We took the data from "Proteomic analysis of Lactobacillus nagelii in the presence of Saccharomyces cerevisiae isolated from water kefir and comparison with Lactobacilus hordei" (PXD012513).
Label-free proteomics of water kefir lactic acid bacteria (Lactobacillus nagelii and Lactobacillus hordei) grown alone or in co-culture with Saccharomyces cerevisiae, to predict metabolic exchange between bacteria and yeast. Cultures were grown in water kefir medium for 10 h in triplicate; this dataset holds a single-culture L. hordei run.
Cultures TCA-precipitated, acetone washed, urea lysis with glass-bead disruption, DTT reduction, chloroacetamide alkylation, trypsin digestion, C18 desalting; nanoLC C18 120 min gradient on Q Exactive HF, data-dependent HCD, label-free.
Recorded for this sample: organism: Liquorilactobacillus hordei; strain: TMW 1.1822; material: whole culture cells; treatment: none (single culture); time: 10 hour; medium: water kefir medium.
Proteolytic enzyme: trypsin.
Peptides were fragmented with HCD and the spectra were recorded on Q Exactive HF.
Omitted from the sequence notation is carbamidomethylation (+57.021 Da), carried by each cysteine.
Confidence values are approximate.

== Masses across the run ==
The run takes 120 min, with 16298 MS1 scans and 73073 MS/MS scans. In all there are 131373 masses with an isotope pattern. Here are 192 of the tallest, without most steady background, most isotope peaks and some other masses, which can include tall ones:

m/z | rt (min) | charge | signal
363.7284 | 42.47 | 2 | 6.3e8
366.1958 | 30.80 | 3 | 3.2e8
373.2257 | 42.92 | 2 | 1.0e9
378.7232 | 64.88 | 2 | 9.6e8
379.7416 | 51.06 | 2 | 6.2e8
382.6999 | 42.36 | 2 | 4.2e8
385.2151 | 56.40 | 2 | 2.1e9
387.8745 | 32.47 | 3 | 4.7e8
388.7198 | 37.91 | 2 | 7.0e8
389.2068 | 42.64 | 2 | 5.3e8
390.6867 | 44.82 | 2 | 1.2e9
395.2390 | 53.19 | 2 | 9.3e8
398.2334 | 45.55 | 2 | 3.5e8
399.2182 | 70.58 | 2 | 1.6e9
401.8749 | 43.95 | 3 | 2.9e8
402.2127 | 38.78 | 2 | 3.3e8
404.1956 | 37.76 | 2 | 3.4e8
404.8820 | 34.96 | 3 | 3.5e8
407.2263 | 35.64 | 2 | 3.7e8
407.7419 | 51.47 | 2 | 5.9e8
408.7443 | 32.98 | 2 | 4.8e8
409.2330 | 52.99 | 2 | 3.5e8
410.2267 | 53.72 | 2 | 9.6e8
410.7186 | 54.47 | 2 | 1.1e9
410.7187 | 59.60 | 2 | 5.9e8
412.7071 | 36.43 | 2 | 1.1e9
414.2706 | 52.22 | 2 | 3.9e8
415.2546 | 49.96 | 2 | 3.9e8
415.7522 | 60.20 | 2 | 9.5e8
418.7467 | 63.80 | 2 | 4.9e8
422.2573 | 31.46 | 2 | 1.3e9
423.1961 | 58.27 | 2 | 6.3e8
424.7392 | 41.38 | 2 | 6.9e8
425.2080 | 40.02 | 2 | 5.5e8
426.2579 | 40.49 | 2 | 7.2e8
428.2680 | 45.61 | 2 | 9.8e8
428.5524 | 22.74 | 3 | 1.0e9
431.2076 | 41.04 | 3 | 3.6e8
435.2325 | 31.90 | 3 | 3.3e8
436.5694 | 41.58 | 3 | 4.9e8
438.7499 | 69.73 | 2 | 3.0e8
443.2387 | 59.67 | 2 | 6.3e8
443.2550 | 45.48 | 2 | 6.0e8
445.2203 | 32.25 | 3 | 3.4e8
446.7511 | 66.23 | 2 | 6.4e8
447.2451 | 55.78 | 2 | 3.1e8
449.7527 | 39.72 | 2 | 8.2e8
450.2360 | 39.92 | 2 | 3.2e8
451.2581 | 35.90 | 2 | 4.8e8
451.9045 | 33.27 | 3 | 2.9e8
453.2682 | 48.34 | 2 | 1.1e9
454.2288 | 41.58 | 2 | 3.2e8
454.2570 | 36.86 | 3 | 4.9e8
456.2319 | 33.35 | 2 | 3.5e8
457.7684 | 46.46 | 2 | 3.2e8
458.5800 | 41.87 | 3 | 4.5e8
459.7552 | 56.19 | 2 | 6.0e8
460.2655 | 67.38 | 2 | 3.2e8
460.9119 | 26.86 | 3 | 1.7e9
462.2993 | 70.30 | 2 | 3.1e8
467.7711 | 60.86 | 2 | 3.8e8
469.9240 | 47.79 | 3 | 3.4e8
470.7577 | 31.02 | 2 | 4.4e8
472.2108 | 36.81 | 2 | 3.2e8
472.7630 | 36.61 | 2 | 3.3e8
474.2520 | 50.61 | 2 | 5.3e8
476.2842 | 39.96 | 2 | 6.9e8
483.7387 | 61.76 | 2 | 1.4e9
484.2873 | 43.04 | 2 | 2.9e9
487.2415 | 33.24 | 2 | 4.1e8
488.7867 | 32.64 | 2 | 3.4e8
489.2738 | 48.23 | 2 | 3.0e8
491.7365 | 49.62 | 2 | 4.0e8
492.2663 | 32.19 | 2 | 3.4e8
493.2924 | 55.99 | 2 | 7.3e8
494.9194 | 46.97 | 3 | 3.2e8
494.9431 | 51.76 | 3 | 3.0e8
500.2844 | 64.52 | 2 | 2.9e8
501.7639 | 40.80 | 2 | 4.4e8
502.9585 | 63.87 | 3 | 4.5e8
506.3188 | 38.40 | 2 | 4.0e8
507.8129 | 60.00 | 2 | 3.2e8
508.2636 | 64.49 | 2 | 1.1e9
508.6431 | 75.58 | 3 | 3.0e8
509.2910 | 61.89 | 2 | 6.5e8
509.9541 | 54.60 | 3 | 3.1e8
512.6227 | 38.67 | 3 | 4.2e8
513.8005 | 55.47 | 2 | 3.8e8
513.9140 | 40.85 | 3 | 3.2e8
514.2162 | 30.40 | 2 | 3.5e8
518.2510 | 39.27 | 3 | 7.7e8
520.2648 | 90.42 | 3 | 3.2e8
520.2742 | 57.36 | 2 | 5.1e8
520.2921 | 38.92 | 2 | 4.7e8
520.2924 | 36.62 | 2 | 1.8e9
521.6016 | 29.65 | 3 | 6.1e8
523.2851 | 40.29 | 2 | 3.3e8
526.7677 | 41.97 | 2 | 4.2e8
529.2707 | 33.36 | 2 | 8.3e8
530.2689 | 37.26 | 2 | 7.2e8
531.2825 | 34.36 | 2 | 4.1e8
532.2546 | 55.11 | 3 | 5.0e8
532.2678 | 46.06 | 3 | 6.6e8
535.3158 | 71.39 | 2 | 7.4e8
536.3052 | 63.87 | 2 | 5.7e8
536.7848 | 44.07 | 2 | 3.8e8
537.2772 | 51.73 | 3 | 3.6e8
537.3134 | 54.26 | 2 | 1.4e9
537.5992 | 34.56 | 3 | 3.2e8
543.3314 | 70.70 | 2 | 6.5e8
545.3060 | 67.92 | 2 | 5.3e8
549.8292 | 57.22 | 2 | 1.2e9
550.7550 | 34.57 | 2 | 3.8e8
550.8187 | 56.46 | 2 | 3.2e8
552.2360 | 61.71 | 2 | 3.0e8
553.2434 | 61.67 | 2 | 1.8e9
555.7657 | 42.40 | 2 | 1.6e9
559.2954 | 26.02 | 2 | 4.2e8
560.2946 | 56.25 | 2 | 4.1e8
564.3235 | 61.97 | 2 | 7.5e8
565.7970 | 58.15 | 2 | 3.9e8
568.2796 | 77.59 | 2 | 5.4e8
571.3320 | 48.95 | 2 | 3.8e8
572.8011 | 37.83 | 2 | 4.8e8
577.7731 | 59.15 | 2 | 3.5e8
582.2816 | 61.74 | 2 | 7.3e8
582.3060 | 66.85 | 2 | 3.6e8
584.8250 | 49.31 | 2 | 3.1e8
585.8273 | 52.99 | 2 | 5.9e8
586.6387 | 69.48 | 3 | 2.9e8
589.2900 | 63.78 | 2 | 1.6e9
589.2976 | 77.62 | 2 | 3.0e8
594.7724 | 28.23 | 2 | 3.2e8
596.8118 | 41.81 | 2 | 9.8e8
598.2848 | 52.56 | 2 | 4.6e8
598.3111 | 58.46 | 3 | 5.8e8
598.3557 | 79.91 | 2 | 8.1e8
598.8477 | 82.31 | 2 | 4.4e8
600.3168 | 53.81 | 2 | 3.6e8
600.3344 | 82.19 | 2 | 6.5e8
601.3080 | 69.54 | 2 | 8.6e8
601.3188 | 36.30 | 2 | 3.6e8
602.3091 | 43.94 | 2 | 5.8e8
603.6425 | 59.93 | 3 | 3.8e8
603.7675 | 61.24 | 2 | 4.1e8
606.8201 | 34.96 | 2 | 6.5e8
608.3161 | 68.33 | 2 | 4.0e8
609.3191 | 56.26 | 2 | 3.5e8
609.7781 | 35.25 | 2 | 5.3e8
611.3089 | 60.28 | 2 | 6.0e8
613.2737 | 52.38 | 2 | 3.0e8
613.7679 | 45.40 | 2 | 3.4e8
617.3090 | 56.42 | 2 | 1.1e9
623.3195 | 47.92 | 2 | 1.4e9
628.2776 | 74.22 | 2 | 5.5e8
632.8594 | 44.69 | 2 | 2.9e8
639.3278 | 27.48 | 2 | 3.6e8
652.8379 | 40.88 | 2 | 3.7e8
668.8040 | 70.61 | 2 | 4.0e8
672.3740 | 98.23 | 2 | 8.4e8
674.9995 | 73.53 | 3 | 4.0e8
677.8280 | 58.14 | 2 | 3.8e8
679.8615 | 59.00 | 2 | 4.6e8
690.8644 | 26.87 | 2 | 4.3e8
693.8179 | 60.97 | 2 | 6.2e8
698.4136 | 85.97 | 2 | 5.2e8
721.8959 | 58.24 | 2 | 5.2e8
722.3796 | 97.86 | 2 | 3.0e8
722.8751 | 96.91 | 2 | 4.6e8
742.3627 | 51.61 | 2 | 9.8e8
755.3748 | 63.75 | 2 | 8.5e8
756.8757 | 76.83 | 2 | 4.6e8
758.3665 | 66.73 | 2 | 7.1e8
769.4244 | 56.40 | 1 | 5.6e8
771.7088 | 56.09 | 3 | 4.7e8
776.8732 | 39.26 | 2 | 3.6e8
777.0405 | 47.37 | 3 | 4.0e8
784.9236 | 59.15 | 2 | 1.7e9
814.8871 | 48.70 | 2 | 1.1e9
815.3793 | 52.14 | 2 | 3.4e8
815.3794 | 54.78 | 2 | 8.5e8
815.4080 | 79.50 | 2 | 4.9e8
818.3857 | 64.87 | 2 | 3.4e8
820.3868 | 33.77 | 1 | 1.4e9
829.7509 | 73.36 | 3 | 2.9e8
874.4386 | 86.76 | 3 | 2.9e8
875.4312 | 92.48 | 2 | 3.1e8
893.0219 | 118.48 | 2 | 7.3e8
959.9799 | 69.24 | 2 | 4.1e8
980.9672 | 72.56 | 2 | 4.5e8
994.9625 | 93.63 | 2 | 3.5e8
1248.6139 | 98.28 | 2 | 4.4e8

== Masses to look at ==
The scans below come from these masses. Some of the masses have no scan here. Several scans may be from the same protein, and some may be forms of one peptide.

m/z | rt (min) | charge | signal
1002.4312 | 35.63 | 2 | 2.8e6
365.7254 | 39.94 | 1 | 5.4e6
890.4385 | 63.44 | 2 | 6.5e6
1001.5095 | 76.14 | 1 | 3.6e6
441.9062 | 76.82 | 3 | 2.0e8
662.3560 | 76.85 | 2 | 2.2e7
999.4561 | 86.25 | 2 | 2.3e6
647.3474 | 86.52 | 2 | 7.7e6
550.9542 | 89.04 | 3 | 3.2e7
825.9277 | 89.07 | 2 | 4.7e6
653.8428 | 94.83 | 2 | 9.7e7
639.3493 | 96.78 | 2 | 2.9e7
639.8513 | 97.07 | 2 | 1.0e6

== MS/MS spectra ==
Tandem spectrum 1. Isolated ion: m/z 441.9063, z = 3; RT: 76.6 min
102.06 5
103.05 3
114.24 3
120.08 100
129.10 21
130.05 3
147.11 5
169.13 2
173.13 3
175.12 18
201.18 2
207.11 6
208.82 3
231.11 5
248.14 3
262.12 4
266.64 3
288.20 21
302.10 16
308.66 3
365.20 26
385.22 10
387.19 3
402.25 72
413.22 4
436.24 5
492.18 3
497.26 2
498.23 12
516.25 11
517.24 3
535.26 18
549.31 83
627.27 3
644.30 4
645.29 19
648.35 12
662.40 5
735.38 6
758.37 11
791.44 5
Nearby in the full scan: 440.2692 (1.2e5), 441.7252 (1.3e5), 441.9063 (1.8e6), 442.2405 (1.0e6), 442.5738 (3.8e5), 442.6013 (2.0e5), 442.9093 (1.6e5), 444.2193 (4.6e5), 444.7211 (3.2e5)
Ions assigned:
175.12	y1 +R
288.20	y2 +L
402.25	y3 +N
549.31	y4 +F
662.40	y5 +L
791.44	y6 +E
385.22	y3-17
266.64	y4-17^2
516.25	b4-17
644.30	b5-18
645.29	b5-17
758.37	b6-17
248.14	a2
262.12	internal FN
102.06	imm. E
120.08	imm. F
Proposed sequence: QFKEELFNLR
Chance of being right: 0.99
Competing matches: n/a
Protein: Large ribosomal subunit protein uL29 (rpmC, A0A3Q8C8K8, Liquorilactobacillus hordei)

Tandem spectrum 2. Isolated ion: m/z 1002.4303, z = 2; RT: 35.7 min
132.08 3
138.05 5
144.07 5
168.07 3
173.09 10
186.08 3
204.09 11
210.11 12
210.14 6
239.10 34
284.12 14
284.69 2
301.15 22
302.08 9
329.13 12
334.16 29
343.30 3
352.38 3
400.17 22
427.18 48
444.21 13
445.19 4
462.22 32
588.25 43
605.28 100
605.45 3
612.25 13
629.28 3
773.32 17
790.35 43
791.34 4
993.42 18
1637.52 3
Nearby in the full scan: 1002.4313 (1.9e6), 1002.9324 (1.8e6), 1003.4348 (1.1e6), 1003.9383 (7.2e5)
Ions assigned: nothing assigned
Proposed sequence: not identified

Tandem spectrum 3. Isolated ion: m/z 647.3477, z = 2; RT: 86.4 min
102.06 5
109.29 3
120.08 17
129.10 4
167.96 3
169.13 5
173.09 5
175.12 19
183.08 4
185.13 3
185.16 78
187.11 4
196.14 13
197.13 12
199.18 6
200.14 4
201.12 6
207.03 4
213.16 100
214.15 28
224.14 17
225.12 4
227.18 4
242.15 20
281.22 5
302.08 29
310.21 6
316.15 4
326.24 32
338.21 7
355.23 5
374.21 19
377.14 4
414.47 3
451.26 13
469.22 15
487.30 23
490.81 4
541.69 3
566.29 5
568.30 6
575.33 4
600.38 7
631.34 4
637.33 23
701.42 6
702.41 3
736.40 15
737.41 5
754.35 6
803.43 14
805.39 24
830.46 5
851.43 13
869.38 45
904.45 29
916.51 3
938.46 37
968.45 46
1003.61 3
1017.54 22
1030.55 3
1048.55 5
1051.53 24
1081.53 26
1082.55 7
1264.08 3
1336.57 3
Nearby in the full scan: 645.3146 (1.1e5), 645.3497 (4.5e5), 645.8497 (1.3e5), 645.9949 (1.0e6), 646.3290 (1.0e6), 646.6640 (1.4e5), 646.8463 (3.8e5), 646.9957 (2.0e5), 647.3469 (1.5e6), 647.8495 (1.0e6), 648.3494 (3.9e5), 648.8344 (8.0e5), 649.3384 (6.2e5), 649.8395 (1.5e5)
Ions assigned:
175.12	y1 +R
469.22	y3 +FM(ox)
568.30	y4 +V
754.35	y6 +DA
869.38	y7 +D
968.45	y8 +V
1081.53	y9 +I
213.16	b2 +VL
326.24	b3 +I
575.33	y5-64
805.39	y7-64
904.45	y8-64
1017.54	y9-64
185.16	a2
199.18	internal LI-28
227.18	internal LI
120.08	imm. F
Proposed sequence: VLIVDDAVFM(ox)R
Chance of being right: 0.95
Competing matches: n/a
Protein: Two-component system chemotaxis family response regulator CheY (cheY, A0A0A7RHJ6, Liquorilactobacillus hordei)
Probably co-isolated: QLISDVADLYR, charge 2, m/z 646.85; its peaks: b2 242.15, b3 355.23, y3 451.26, y4 566.29, y5 637.33, y6 736.40, y7 851.43, y8 938.46

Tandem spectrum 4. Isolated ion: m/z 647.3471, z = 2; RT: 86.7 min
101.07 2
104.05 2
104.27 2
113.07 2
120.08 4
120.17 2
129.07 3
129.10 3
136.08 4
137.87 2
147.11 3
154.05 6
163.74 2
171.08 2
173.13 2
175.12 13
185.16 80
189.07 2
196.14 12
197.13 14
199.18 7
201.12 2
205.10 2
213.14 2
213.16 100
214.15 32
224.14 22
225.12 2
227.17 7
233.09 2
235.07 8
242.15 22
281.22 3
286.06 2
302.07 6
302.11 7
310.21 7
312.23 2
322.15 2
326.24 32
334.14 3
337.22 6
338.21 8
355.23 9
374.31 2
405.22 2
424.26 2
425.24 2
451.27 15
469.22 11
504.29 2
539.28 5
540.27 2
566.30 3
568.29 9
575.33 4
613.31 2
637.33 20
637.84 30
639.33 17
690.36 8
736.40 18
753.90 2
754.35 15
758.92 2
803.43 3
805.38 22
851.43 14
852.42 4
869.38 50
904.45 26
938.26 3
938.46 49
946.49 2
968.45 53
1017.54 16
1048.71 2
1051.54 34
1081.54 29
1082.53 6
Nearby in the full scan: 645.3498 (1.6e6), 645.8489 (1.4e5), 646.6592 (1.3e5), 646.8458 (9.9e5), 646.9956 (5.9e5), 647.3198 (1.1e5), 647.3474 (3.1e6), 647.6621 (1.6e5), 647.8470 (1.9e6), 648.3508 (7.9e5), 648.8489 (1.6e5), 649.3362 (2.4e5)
The same precursor as scan 3 and at about the same time. Recurring here: that scan's b3, y1, y3, y4, y6, y7, y8 and y9.
Ions assigned:
175.12	y1 +R
322.15	y2 +M(ox)
469.22	y3 +F
568.29	y4 +V
639.33	y5 +A
754.35	y6 +D
869.38	y7 +D
968.45	y8 +V
1081.54	y9 +I
213.16	b2 +VL
326.24	b3 +I
405.22	y3-64
504.29	y4-64
575.33	y5-64
690.36	y6-64
805.38	y7-64
904.45	y8-64
185.16	a2
199.18	internal LI-28
227.17	internal LI
104.05	imm. M
120.08	imm. F
Proposed sequence: VLIVDDAVFM(ox)R
Chance of being right: 0.99
Competing matches: n/a
Protein: Two-component system chemotaxis family response regulator CheY (cheY, A0A0A7RHJ6, Liquorilactobacillus hordei)
Probably co-isolated: QLISDVADLYR, charge 2, m/z 646.85; its peaks: b2 242.15, b3 355.23, y3 451.27, y4 566.30, y5 637.33, y6 736.40, y8 938.46, y9 1051.54

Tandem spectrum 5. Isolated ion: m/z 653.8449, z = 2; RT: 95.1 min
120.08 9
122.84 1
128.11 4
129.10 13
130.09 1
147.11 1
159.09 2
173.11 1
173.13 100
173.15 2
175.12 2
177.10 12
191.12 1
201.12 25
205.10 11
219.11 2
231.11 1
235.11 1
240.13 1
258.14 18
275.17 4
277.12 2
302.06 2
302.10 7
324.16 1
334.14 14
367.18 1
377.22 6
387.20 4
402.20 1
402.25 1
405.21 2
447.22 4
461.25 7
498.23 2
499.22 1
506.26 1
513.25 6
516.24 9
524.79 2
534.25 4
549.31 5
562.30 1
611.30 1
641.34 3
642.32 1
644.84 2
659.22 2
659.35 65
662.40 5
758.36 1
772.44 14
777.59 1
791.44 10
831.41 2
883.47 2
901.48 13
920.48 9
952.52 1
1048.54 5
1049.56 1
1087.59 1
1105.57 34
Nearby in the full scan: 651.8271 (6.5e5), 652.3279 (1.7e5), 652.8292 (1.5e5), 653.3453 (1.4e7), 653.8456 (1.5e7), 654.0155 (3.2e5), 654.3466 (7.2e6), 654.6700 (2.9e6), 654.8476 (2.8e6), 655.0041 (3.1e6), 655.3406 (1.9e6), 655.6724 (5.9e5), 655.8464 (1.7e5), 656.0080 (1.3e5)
Relative to scan 1, this peptide measures about 17.02 Da lighter. Recurring here: that scan's y1, y3, y4, y5 and y6.
Ions assigned:
175.12	y1 +R
402.25	y3 +NL
549.31	y4 +F
662.40	y5 +L
791.44	y6 +E
920.48	y7 +E
524.79	y8^2 +K
387.20	b3 +(pyro)-QFK
516.24	b4 +E
758.36	b6 +EL
498.23	b4-18
499.22	b4-17
231.11	a2
644.84	p-18^2
120.08	imm. F
Proposed sequence: (pyro)-QFKEELFNLR
Chance of being right: 0.90
Competing matches: n/a
Protein: Large ribosomal subunit protein uL29 (rpmC, A0A3Q8C8K8, Liquorilactobacillus hordei)
Probably co-isolated: SIGFEIPTWQK, charge 2, m/z 653.35; its peaks: y1 147.11, b2 201.12, b3 258.14, y2 275.17, b4 405.21, y3 461.25, b5 534.25, y4 562.30, y5 659.35, y6 772.44, y7 901.48, y8 1048.54, y9 1105.57

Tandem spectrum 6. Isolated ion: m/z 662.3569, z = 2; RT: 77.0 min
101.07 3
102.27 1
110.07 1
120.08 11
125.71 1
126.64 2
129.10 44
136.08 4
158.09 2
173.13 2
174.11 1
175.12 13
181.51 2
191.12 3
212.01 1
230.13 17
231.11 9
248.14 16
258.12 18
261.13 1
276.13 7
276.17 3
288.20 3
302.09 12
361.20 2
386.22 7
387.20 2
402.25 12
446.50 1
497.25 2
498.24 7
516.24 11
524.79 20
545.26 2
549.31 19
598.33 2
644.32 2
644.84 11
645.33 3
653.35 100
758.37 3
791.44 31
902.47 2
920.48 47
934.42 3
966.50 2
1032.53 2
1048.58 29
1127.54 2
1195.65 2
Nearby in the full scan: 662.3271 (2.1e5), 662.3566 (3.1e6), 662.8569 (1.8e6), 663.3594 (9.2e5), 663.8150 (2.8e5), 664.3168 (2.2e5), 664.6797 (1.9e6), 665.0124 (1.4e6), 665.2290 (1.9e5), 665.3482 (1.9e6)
Same neutral mass as scan 1, at another charge and at about the same time. The peaks in common include scan 1's y1, y2, y3, y4 and y6.
Ions assigned:
175.12	y1 +R
288.20	y2 +L
402.25	y3 +N
549.31	y4 +F
791.44	y6 +EL
920.48	y7 +E
1048.58	y8 +K
524.79	y8^2
1195.65	y9 +F
598.33	y9^2
276.13	b2 +QF
158.09	y1-17
902.47	y7-18
258.12	b2-18
386.22	b3-18
387.20	b3-17
516.24	b4-17
758.37	b6-17
101.07	a1
248.14	a2
653.35	p-18^2
276.17	internal FK
120.08	imm. F
Proposed sequence: QFKEELFNLR
Chance of being right: 0.99
Competing matches: n/a
Protein: Large ribosomal subunit protein uL29 (rpmC, A0A3Q8C8K8, Liquorilactobacillus hordei)

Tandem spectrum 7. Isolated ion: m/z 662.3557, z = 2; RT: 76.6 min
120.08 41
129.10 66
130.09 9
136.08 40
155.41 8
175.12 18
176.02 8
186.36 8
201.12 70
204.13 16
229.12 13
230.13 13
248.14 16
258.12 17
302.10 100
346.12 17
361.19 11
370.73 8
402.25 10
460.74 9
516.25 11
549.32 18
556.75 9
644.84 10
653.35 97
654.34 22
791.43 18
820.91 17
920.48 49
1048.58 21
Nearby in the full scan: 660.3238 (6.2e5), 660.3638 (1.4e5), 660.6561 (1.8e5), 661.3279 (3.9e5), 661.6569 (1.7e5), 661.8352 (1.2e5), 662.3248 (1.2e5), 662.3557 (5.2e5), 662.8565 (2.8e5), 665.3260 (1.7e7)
The same neutral mass as scan 1, at another charge and at about the same time. Recurring here: scan 1's y1, y3, y4 and y6.
Ions assigned:
175.12	y1 +R
402.25	y3 +NL
549.32	y4 +F
791.43	y6 +EL
920.48	y7 +E
460.74	y7^2
1048.58	y8 +K
258.12	b2-18
516.25	b4-17
248.14	a2
653.35	p-18^2
120.08	imm. F
Proposed sequence: QFKEELFNLR
Chance of being right: 0.99
Competing matches: n/a
Protein: Large ribosomal subunit protein uL29 (rpmC, A0A3Q8C8K8, Liquorilactobacillus hordei)

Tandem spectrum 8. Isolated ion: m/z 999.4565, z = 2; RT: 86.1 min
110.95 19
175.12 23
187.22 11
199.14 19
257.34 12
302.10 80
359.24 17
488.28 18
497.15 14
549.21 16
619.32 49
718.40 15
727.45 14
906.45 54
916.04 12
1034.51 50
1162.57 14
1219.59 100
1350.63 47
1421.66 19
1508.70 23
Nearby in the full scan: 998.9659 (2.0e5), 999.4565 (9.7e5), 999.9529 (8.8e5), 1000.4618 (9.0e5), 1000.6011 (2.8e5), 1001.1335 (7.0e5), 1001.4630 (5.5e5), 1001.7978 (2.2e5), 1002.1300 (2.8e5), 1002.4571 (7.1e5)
Ions assigned:
175.12	y1 +R
359.24	y3 +AI
488.28	y4 +E
619.32	y5 +M
906.45	y8 +GMV
1034.51	y9 +Q
1162.57	y10 +Q
1219.59	y11 +G
1350.63	y12 +M
1421.66	y13 +A
1508.70	y14 +S
199.14	b2 +VV
Proposed sequence: VVMCSAMGQQGMVMEAIR
Chance of being right: 0.99
Competing matches: n/a
Protein: Two-component system chemotaxis family response regulator CheY (cheY, A0A0A7RHJ6, Liquorilactobacillus hordei)

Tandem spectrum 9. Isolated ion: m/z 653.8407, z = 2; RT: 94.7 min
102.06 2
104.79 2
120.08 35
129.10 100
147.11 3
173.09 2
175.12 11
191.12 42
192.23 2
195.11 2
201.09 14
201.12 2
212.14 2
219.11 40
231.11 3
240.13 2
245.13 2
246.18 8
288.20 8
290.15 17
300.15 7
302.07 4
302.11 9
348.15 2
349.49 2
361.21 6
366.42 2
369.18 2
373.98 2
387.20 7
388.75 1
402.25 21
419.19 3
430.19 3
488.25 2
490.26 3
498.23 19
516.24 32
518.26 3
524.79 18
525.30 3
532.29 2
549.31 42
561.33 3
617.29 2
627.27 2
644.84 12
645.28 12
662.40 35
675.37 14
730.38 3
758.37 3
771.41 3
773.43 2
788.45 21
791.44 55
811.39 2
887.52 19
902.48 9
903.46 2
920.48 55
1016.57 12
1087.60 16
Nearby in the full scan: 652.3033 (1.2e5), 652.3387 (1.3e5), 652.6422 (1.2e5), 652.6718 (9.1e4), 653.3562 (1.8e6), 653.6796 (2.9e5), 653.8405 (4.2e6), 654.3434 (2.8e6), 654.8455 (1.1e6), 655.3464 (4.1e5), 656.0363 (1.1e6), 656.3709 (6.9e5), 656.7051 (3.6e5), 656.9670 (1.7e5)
The same precursor as scan 5 and at about the same time. The peaks in common include scan 5's b6, y1, y3, y4, y5, y6, y7 and y8^2.
Ions assigned:
175.12	y1 +R
288.20	y2 +L
402.25	y3 +N
549.31	y4 +F
662.40	y5 +L
791.44	y6 +E
920.48	y7 +E
524.79	y8^2 +K
387.20	b3 +(pyro)-QFK
516.24	b4 +E
645.28	b5 +E
758.37	b6 +L
532.29	y4-17
773.43	y6-18
902.48	y7-18
903.46	y7-17
498.23	b4-18
627.27	b5-18
231.11	a2
488.25	a4
617.29	a5
730.38	a6
644.84	p-18^2
102.06	imm. E
120.08	imm. F
Proposed sequence: (pyro)-QFKEELFNLR
Chance of being right: 0.99
Competing matches: n/a
Protein: Large ribosomal subunit protein uL29 (rpmC, A0A3Q8C8K8, Liquorilactobacillus hordei)
Probably co-isolated: AFAEVLNSLDVK, charge 2, m/z 653.36; its peaks: y1 147.11, b2 219.11, y2 246.18, b3 290.15, y3 361.21, b5 518.26, y5 561.33, y6 675.37, y7 788.45, y8 887.52, y9 1016.57, y10 1087.60

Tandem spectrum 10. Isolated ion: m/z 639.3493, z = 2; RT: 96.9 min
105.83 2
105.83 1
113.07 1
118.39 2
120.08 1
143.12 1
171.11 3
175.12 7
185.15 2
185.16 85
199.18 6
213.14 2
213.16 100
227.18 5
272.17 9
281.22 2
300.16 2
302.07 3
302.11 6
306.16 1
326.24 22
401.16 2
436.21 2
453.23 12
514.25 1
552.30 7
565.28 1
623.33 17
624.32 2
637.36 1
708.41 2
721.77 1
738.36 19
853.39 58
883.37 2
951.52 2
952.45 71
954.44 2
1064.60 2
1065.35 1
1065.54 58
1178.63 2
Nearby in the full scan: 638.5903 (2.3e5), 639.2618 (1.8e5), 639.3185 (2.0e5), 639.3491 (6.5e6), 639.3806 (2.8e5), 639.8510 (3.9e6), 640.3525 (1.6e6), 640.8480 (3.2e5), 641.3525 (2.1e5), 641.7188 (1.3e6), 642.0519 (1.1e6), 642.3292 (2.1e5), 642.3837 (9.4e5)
Compared with scan 4, this peptide measures about 16.00 Da lighter. The peaks in common include that scan's b2, b3 and y1. Shifted by that mass: scan 4's y2 to 306.16, y3 to 453.23, y4 to 552.30, y5 to 623.33, y6 to 738.36.
Ions assigned:
175.12	y1 +R
306.16	y2 +M
453.23	y3 +F
552.30	y4 +V
623.33	y5 +A
738.36	y6 +D
853.39	y7 +D
952.45	y8 +V
1065.54	y9 +I
1178.63	y10 +L
213.16	b2 +VL
326.24	b3 +I
637.36	b6-18
185.16	a2
143.12	internal AV-28
171.11	internal AV
199.18	internal LI-28
227.18	internal LI
120.08	imm. F
Proposed sequence: VLIVDDAVFMR
Chance of being right: 0.99
Competing matches: n/a
Protein: Two-component system chemotaxis family response regulator CheY (cheY, A0A0A7RHJ6, Liquorilactobacillus hordei)

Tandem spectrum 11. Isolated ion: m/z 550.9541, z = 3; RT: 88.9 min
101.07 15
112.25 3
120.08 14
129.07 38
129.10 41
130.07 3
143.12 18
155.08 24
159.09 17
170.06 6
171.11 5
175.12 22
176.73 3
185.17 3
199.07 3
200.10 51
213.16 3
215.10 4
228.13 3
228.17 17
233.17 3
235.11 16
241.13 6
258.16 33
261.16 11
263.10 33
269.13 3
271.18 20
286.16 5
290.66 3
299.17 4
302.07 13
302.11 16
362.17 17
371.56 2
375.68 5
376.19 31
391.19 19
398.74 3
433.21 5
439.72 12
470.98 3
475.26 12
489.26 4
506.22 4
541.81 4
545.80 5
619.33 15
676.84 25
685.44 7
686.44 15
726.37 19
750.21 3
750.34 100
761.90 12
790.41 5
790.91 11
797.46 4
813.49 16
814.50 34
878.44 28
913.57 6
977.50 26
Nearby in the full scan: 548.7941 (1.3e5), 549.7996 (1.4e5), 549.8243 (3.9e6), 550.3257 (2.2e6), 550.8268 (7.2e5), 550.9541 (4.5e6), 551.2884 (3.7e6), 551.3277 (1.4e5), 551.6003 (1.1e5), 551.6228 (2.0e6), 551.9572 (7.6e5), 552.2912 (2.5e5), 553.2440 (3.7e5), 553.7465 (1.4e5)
Ions assigned:
175.12	y1 +R
391.19	y3 +TD
506.22	y4 +D
750.34	y6 +PF
375.68	y6^2
878.44	y7 +K
439.72	y7^2
977.50	y8 +V
489.26	y8^2
545.80	y9^2 +I
619.33	y10^2 +F
676.84	y11^2 +D
726.37	y12^2 +V
761.90	y13^2 +A
790.41	y14^2 +G
129.07	b2 +AG
200.10	b3 +A
299.17	b4 +V
101.07	a2
271.18	a4
143.12	internal AV-28
171.11	internal AV
185.17	internal IV-28
213.16	internal IV
215.10	internal VD
228.13	internal GAV
228.17	internal VK
233.17	internal FI-28
235.11	internal DF-28
261.16	internal FI
263.10	internal DF
362.17	internal VDF
376.19	internal DFI
433.21	internal AVDF
475.26	internal VDFI
120.08	imm. F
Proposed sequence: AGAVDFIVKPFDTDR
Chance of being right: 0.99
Competing matches: n/a
Protein: Two-component system chemotaxis family response regulator CheY (cheY, A0A0A7RHJ6, Liquorilactobacillus hordei)

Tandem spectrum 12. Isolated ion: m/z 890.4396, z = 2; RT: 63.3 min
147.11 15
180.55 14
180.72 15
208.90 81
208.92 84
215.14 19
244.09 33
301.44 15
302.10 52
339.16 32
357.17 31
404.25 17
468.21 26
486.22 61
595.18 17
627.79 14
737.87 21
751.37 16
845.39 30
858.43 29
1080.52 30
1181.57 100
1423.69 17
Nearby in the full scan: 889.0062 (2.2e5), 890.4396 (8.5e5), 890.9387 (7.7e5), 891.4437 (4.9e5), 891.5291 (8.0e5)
Ions assigned:
147.11	y1 +K
404.25	y3 +KE
1080.52	y9
1181.57	y10 +T
1423.69	y12 +EL
357.17	b3 +EIN
486.22	b4 +E
339.16	b3-18
468.21	b4-18
215.14	a2
858.43	p-64^2
244.09	internal NE
Proposed sequence: EINELTTAEM(ox)LDKEK
Chance of being right: 0.90
Competing matches: n/a
Protein: Large ribosomal subunit protein uL29 (rpmC, A0A3Q8C8K8, Liquorilactobacillus hordei)

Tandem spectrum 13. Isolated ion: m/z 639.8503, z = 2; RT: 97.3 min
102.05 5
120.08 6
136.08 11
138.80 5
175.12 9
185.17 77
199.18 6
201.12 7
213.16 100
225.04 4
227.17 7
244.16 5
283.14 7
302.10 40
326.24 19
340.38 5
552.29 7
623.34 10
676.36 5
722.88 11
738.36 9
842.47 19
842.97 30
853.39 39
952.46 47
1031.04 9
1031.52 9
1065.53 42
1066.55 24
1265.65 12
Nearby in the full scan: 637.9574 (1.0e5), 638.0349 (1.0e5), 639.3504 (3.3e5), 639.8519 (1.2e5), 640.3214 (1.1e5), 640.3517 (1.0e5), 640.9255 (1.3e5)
Ions assigned:
175.12	y1 +R
552.29	y4 +VFM
623.34	y5 +A
738.36	y6 +D
853.39	y7 +D
952.46	y8 +V
1065.53	y9 +I
213.16	b2 +VL
326.24	b3 +I
185.17	a2
199.18	internal LI-28
227.17	internal LI
302.10	internal DDA
120.08	imm. F
Proposed sequence: VLIVDDAVFMR picked at isotope +1
Chance of being right: 0.99
Competing matches: n/a
Protein: Two-component system chemotaxis family response regulator CheY (cheY, A0A0A7RHJ6, Liquorilactobacillus hordei)

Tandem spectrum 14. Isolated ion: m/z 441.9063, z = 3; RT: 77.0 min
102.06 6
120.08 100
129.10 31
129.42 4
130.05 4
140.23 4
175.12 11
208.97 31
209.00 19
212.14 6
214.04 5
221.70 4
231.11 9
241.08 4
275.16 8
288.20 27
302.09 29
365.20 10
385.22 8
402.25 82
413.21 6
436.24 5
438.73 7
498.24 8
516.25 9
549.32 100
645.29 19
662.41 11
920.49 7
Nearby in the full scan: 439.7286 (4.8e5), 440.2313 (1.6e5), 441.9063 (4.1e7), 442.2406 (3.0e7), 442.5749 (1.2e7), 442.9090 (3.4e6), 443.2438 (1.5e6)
The same precursor as scan 1 and at about the same time. Shared peaks include that scan's y1, y2, y3, y4 and y5.
Ions assigned:
175.12	y1 +R
288.20	y2 +L
402.25	y3 +N
549.32	y4 +F
275.16	y4^2
662.41	y5 +L
920.49	y7 +EE
385.22	y3-17
516.25	b4-17
645.29	b5-17
436.24	p-17^3
102.06	imm. E
120.08	imm. F
Proposed sequence: QFKEELFNLR
Chance of being right: 0.99
Competing matches: n/a
Protein: Large ribosomal subunit protein uL29 (rpmC, A0A3Q8C8K8, Liquorilactobacillus hordei)

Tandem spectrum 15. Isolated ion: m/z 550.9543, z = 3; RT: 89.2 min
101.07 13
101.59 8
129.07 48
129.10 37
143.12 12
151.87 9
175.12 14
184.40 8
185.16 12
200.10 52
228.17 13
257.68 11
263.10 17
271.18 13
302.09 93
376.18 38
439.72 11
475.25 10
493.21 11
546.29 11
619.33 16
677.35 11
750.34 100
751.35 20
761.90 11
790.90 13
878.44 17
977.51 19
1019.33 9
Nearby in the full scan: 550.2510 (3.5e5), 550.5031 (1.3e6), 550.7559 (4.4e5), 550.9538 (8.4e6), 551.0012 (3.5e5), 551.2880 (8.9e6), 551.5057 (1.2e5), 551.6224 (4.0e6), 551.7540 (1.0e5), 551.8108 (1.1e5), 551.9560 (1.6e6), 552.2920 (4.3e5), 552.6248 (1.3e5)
Same precursor as scan 11 and at about the same time. Recurring here: that scan's b3, y1, y6, y7, y7^2, y8, y10^2 and y13^2.
Ions assigned:
175.12	y1 +R
750.34	y6
878.44	y7 +K
439.72	y7^2
977.51	y8 +V
619.33	y10^2 +FI
761.90	y13^2 +AVD
129.07	b2 +AG
200.10	b3 +A
101.07	a2
228.17	internal VK
263.10	internal DF
376.18	internal DFI
475.25	internal VDFI
Proposed sequence: AGAVDFIVKPFDTDR
Chance of being right: 0.99
Competing matches: n/a
Protein: Two-component system chemotaxis family response regulator CheY (cheY, A0A0A7RHJ6, Liquorilactobacillus hordei)

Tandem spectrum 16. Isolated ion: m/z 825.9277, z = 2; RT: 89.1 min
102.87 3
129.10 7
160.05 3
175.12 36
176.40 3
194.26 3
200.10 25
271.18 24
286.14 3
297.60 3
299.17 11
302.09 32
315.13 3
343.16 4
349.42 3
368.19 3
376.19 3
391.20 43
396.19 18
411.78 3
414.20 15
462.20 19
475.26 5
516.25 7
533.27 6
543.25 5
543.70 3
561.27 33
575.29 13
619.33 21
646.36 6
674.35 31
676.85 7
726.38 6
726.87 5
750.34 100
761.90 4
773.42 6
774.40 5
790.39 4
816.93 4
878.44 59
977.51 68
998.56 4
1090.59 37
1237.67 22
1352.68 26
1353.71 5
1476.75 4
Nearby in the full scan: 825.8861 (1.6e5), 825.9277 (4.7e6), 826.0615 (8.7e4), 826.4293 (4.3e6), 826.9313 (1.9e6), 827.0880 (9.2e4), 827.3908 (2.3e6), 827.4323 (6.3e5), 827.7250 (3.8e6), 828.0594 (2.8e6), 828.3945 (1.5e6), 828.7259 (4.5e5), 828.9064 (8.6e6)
The same neutral mass as scan 15, in a different charge state and at about the same time. Recurring here: scan 15's b3, y1, y6, y7, y8, y10^2 and y13^2.
Ions assigned:
175.12	y1 +R
391.20	y3 +TD
750.34	y6 +PFD
878.44	y7 +K
977.51	y8 +V
1090.59	y9 +I
1237.67	y10 +F
619.33	y10^2
1352.68	y11 +D
676.85	y11^2
726.38	y12^2 +V
761.90	y13^2 +A
200.10	b3 +AGA
299.17	b4 +V
414.20	b5 +D
561.27	b6 +F
674.35	b7 +I
773.42	b8 +V
998.56	b10 +KP
1476.75	b14
396.19	b5-18
543.25	b6-18
271.18	a4
533.27	a6
286.14	internal AVD
343.16	internal GAVD
475.26	internal VDFI
Proposed sequence: AGAVDFIVKPFDTDR
Chance of being right: 0.99
Competing matches: n/a
Protein: Two-component system chemotaxis family response regulator CheY (cheY, A0A0A7RHJ6, Liquorilactobacillus hordei)

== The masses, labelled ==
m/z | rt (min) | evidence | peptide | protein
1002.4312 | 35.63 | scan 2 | unassigned | -
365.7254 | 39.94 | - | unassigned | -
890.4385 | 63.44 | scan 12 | EINELTTAEM(ox)LDKEK | rpmC
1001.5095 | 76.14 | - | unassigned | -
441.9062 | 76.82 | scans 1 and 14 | QFKEELFNLR | rpmC
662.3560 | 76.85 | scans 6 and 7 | QFKEELFNLR | rpmC
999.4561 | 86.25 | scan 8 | VVMCSAMGQQGMVMEAIR | cheY
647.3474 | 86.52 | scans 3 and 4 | VLIVDDAVFM(ox)R | cheY
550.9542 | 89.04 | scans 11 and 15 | AGAVDFIVKPFDTDR | cheY
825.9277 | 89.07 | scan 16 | AGAVDFIVKPFDTDR | cheY
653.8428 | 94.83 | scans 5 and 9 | (pyro)-QFKEELFNLR | rpmC
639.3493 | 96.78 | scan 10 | VLIVDDAVFMR | cheY
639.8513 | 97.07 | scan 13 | VLIVDDAVFMR picked at isotope +1 | cheY

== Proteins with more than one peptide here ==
- Scans 1, 5, 6, 7, 9, 12 and 14: 2 peptides of Large ribosomal subunit protein uL29 (rpmC, A0A3Q8C8K8, Liquorilactobacillus hordei). These scans cover residues 5-29 of its 64 residues.
- Scans 3, 4, 8, 10, 11, 13, 15 and 16: 3 peptides of Two-component system chemotaxis family response regulator CheY (cheY, A0A0A7RHJ6, Liquorilactobacillus hordei). These scans cover residues 5-15 and 78-110 of its 120 residues.